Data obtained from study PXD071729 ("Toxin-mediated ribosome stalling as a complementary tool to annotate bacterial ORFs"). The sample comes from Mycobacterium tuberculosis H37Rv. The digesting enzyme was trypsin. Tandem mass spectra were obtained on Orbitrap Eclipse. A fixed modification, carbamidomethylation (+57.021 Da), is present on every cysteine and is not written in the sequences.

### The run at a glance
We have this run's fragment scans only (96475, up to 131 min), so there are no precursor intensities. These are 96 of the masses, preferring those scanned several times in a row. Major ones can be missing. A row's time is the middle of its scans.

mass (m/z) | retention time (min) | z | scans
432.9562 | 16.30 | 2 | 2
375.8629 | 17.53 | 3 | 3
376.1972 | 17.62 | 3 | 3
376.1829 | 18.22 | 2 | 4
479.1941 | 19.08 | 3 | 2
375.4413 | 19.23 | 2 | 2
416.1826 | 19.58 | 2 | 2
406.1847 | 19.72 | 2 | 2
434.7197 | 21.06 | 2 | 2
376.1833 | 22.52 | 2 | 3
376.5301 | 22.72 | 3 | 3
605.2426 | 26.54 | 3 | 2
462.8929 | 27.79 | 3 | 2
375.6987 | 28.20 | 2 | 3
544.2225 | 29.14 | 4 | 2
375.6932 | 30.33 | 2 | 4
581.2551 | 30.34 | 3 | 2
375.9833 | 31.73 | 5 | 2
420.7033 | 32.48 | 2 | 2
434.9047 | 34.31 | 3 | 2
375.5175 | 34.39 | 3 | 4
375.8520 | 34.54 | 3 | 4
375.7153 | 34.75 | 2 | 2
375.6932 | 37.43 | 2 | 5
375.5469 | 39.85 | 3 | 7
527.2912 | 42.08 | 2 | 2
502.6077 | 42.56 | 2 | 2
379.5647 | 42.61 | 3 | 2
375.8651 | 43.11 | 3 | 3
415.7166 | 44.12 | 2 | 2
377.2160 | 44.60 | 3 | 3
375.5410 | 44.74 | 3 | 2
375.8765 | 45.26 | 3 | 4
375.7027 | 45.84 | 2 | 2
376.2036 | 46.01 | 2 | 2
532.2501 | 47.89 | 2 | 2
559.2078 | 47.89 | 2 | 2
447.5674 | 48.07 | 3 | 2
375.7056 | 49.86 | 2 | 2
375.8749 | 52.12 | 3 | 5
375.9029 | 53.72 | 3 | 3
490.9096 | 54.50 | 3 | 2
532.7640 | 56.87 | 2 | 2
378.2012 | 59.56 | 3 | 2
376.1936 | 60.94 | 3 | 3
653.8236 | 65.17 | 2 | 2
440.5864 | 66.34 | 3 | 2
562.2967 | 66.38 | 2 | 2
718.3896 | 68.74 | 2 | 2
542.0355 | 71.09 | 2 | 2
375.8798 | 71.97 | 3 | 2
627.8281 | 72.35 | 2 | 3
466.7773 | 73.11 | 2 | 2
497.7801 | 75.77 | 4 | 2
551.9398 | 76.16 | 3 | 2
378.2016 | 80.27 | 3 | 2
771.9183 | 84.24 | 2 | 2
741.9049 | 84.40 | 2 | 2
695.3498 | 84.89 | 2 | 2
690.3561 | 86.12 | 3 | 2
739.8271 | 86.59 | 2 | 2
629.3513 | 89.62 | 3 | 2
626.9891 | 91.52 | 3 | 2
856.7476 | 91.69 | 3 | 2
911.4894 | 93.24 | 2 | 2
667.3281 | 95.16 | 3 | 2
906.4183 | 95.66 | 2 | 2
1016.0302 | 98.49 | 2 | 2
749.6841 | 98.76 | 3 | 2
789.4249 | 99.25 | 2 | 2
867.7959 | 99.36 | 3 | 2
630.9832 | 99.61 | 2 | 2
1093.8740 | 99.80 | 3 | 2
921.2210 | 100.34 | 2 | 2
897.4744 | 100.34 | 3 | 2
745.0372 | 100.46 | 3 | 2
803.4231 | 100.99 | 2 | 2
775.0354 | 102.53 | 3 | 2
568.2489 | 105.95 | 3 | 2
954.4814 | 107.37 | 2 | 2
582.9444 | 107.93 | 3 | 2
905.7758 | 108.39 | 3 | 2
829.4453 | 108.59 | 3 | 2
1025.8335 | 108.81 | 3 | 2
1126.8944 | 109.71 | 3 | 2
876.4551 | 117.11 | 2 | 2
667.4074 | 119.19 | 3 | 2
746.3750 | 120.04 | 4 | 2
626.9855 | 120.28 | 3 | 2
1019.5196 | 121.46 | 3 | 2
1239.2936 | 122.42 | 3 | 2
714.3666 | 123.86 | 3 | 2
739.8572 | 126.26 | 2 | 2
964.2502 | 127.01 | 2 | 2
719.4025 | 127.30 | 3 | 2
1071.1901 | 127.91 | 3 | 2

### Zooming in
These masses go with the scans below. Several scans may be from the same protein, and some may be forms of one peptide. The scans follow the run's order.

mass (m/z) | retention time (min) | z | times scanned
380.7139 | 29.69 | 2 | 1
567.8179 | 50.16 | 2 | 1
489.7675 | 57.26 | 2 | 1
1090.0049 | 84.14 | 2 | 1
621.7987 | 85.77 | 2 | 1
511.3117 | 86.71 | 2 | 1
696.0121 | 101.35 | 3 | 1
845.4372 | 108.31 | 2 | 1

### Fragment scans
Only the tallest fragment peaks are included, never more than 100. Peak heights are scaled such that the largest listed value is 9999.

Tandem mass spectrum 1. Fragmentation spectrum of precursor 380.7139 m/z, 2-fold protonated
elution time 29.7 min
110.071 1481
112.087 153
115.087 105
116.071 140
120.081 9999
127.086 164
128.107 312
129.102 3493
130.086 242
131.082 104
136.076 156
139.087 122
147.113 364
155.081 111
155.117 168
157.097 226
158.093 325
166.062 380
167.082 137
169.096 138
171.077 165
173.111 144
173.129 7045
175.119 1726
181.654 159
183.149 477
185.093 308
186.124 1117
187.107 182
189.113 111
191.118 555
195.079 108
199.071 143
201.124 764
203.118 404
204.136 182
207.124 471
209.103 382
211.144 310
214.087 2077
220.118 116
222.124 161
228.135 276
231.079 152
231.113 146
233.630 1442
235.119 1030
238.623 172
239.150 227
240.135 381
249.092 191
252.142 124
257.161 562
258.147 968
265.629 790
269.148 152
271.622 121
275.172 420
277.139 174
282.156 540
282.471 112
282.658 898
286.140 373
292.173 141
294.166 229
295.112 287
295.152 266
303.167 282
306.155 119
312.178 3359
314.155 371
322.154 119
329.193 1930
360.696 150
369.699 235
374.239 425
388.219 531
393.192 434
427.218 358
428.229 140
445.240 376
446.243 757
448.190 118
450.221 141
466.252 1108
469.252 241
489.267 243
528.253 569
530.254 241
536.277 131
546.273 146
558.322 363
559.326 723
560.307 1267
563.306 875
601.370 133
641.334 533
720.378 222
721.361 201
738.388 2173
Fragment ions: 173.129 (a2), 129.102 (y1-18), 560.307 (y5), 258.147 (y2-17), 201.124 (b2), 257.161 (y2-18), 374.239 (y3), 275.172 (y2), 147.113 (y1), 489.267 (y4), 130.086 (y1-17)
Rank 1: SLADVQK
Confidence in the match: almost certain, 99%
Source protein: Phenolphthiocerol/phthiocerol polyketide synthase subunit B (ppsB, P9WQE5)

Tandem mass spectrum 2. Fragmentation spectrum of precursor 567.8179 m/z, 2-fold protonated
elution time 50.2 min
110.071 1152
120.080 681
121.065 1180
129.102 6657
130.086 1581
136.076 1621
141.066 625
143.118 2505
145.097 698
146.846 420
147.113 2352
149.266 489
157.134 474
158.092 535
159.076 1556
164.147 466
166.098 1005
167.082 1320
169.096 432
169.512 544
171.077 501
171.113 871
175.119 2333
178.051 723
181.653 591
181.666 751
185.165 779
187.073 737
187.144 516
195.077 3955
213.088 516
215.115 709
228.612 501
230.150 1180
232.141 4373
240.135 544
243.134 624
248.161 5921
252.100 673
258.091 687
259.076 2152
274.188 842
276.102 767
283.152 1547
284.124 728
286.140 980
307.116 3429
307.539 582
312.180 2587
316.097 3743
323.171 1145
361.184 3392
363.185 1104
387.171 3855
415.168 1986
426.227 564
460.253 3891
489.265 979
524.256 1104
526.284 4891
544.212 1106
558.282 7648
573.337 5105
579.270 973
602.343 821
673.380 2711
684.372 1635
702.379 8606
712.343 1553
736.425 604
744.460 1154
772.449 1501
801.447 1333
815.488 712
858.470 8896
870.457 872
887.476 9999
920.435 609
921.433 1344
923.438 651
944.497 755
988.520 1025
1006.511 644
Fragment ions: 887.476 (b8), 129.102 (y1-18), 248.161 (y2), 673.380 (b6), 147.113 (y1), 130.086 (y1-17), 772.449 (b7), 230.150 (y2-18), 363.185 (y3), 988.520 (b9), 870.457 (b8-17), 602.343 (b5), 120.080 (imm(F))
Rank 1: RFQGLAVDTK
Confidence in the match: almost certain, 99%
Source protein: Probable CDP-diacylglycerol pyrophosphatase (cdh, P9WPG9)
Likely also present: QM[+15.9949]GVELVEGR (2+, m/z 567.28): 175.119 (y1), 232.141 (y2), 276.102 (b2), 361.184 (y3), 460.253 (y4), 573.337 (y5), 702.379 (y6), 801.447 (y7), 858.470 (y8)

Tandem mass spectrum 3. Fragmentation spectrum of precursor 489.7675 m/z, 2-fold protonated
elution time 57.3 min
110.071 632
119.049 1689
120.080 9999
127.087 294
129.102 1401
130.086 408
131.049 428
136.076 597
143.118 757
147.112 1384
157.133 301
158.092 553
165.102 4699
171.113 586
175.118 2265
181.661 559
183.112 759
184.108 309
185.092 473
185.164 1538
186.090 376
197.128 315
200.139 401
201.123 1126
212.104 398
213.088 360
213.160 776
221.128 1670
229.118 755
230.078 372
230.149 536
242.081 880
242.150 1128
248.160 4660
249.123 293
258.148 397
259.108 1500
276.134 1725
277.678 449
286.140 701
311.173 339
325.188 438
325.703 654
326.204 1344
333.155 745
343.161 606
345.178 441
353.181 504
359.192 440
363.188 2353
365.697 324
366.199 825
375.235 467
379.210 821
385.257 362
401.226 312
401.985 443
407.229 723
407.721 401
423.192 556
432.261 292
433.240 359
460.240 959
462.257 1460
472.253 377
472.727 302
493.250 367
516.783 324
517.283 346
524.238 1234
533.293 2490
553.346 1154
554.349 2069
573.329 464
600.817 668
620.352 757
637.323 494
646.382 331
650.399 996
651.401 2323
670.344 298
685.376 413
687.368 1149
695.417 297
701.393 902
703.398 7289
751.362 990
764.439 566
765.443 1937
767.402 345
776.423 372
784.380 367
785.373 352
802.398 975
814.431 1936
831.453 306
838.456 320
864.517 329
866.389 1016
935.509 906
Relative to scan 2, the neutral mass is about 156.10 Da lighter. Shared peaks include scan 2's y1, y2 and y3. Shifted by that mass: that scan's b6 to 517.283 (b5 here).
Fragment ions: 120.080 (imm(F)), 703.398 (y7), 248.160 (y2), 533.293 (y5), 363.188 (y3), 814.431 (y8-17), 276.134 (b2), 259.108 (b2-17), 462.257 (y4), 129.102 (y1-18), 147.112 (y1), 242.150 (int(GLA)), 333.155 (b3), 407.229 (y8-18^2+), 286.140 (int(AVD)), 230.149 (y2-18), 345.178 (y3-18), 130.086 (y1-17), 407.721 (y8-17^2+), 258.148 (y5-18^2+), 517.283 (b5), 646.382 (y6), 831.453 (y8)
Rank 1: FQGLAVDTK
Confidence in the match: almost certain, 99%
Source protein: Probable CDP-diacylglycerol pyrophosphatase (cdh, P9WPG9)
Likely also present: IVNPPAPLR (2+, m/z 488.80): 175.118 (y1), 213.160 (b2), 385.257 (y3), 553.346 (y5), 650.399 (y6), 764.439 (y7)

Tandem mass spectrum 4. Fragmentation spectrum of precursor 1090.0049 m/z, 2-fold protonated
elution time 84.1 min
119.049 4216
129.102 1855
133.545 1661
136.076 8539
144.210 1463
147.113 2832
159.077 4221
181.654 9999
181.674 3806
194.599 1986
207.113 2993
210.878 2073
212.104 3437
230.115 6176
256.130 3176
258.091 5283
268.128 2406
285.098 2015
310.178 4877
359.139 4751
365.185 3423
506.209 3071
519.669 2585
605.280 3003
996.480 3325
Fragment ions: 136.076 (imm(Y)), 230.115 (b3), 310.178 (y2), 359.139 (int(PCT)), 159.077 (b2), 212.104 (b3-18), 506.209 (int(PCTF)), 605.280 (int(PCTFV)), 147.113 (y1), 129.102 (y1-18)
Rank 1: TGAYAPCTFVDEQSGTALYK
Confidence in the match: highly likely, 90%
Source protein: Probable CDP-diacylglycerol pyrophosphatase (cdh, P9WPG9)

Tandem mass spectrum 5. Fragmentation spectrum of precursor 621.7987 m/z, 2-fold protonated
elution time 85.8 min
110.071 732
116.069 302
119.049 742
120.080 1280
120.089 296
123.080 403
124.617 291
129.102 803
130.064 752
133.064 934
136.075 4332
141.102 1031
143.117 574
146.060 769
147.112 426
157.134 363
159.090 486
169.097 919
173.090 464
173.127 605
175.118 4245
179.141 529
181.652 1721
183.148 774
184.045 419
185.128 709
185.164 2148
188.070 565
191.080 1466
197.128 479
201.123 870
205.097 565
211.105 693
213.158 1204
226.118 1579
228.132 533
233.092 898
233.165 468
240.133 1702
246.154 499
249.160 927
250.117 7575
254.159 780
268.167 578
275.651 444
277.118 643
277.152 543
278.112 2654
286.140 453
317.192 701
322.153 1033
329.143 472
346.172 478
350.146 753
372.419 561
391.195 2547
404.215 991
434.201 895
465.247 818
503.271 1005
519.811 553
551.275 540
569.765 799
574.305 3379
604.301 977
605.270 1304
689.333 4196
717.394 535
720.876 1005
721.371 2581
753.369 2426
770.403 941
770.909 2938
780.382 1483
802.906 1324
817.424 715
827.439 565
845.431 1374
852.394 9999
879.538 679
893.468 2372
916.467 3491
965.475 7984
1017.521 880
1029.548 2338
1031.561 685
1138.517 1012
Fragment ions: 852.394 (y7), 965.475 (y8), 250.117 (a2), 136.075 (imm(Y)), 175.118 (y1), 689.333 (y6), 574.305 (y5), 278.112 (b2), 391.195 (b3), 503.271 (y4), 249.160 (int(YL-28)), 317.192 (y3), 277.152 (int(YL)), 246.154 (y2), 159.090 (imm(W))
Rank 1: NYLYDAWAAR
Confidence in the match: almost certain, 99%
Source protein: Probable CDP-diacylglycerol pyrophosphatase (cdh, P9WPG9)

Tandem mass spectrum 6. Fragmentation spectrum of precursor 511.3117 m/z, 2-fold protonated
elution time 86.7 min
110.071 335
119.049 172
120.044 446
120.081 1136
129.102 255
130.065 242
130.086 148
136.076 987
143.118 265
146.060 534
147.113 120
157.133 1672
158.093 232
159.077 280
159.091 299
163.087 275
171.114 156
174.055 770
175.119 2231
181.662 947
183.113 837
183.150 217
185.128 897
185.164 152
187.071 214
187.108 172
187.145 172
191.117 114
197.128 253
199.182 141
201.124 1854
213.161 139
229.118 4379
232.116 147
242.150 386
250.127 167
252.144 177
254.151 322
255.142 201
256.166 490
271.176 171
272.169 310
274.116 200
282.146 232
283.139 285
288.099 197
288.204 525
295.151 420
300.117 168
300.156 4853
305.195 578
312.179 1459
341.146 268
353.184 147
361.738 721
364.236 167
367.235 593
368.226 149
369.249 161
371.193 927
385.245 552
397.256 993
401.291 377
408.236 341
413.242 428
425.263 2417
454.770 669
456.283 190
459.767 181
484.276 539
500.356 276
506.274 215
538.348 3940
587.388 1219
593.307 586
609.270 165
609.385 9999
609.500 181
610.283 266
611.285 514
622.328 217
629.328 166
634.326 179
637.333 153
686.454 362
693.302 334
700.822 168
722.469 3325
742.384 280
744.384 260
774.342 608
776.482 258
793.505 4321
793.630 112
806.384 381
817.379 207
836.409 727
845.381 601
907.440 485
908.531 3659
Fragment ions: 609.385 (y5), 300.156 (b3), 229.118 (b2), 793.505 (y7), 538.348 (y4), 908.531 (y8), 722.469 (y6), 425.263 (y3), 175.119 (y1), 201.124 (a2), 157.133 (int(AL-28)), 312.179 (y2), 397.256 (y7^2+), 371.193 (int(DALA)), 185.128 (int(AL)), 361.738 (y6^2+), 454.770 (y8^2+), 305.195 (y5^2+), 385.245 (a4), 484.276 (b5), 256.166 (int(ALA)), 413.242 (b4), 295.151 (y2-17), 408.236 (y3-17), 110.071 (imm(H)), 159.077 (int(DA-28)), 776.482 (y7-17), 282.146 (b3-18), 158.093 (y1-17), 187.071 (int(DA)), 456.283 (a5), 364.236 (int(LLH)), 369.249 (int(ALAL))
Rank 1: LDALALLHR
Confidence in the match: almost certain, 99%
Source protein: Phenolphthiocerol/phthiocerol polyketide synthase subunit B (ppsB, P9WQE5)

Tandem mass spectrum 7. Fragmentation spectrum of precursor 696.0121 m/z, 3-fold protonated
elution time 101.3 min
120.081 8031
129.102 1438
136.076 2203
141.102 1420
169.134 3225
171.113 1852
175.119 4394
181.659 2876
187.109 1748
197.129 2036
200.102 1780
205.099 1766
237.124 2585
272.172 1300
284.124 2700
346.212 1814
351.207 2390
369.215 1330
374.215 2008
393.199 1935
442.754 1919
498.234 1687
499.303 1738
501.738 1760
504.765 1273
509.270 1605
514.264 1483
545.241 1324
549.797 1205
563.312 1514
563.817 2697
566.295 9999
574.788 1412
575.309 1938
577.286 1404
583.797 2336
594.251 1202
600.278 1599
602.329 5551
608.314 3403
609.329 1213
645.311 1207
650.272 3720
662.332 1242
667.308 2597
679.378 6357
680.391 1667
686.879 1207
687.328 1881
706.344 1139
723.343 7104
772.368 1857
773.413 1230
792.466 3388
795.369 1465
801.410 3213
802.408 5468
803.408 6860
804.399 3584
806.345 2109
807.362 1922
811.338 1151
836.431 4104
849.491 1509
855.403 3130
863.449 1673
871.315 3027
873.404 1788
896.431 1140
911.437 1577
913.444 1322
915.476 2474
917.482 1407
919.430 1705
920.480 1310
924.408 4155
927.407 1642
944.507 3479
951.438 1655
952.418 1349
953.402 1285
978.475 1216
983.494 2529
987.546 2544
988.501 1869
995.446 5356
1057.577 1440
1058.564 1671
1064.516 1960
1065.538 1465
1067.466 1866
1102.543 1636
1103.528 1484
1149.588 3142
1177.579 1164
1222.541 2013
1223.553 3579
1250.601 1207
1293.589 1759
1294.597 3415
Fragment ions: 120.081 (imm(F)), 723.343 (y7), 175.119 (y1), 836.431 (y8), 608.314 (y6), 983.494 (y9), 136.076 (imm(Y)), 374.215 (y4), 1102.543 (b10), 911.437 (b17-18^2+), 272.172 (a2)
Rank 1: WLAHYTATSAFLDSFAGAR via the M+1 peak
Confidence in the match: highly likely, 85%
Next best: something else, less likely, 15%
Source protein: Phenolphthiocerol/phthiocerol polyketide synthase subunit B (ppsB, P9WQE5)

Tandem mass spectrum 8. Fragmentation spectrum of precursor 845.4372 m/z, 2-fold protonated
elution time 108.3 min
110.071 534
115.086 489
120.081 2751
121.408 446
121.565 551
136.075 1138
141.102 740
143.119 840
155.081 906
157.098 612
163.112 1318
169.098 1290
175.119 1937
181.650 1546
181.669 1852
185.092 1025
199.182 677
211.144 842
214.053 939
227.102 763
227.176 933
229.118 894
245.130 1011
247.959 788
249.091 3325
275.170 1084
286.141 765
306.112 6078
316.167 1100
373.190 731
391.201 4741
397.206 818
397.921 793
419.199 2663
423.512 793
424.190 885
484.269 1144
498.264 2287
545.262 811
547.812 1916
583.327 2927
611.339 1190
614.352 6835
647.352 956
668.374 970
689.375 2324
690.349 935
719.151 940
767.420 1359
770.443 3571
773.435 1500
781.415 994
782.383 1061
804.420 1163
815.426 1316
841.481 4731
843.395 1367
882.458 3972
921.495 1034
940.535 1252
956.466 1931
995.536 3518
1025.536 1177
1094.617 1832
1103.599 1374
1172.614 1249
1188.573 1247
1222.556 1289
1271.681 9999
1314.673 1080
Fragment ions: 1271.681 (y11), 306.112 (b3), 391.201 (a4), 249.091 (b2), 419.199 (b4), 689.375 (y5), 1103.599 (y9), 804.420 (y6), 316.167 (y2-17), 185.092 (b2-64)
Rank 1: TM[+15.9949]GLPATVVDWGLWK
Confidence in the match: highly likely, 90%
Source protein: Phenolphthiocerol/phthiocerol polyketide synthase subunit B (ppsB, P9WQE5)
Likely also present: TPVEAIGVDLVAGADTSVAGVPELAGK (3+, m/z 846.12): 275.170 (y3), 611.339 (b6), 614.352 (y6), 770.443 (y8), 841.481 (y9), 882.458 (b9), 1094.617 (b11)

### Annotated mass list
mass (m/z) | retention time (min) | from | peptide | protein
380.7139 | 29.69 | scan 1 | SLADVQK | ppsB
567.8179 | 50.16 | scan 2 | RFQGLAVDTK | cdh
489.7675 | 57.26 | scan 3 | FQGLAVDTK | cdh
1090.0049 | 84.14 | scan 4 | TGAYAPCTFVDEQSGTALYK | cdh
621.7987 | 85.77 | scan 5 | NYLYDAWAAR | cdh
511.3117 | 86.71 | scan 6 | LDALALLHR | ppsB
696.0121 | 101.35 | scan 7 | WLAHYTATSAFLDSFAGAR via the M+1 peak | ppsB
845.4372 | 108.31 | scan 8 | TM[+15.9949]GLPATVVDWGLWK | ppsB

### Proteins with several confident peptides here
- Scans 1, 6, 7 and 8: 4 peptides of Phenolphthiocerol/phthiocerol polyketide synthase subunit B (ppsB, P9WQE5). These scans cover residues 1261-1269, 1293-1311 and 1313-1334 of its 1538 residues.
- Scans 2, 3, 4 and 5: 4 peptides of Probable CDP-diacylglycerol pyrophosphatase (cdh, P9WPG9). These scans cover residues 59-78, 109-118 and 186-195 of its 260 residues.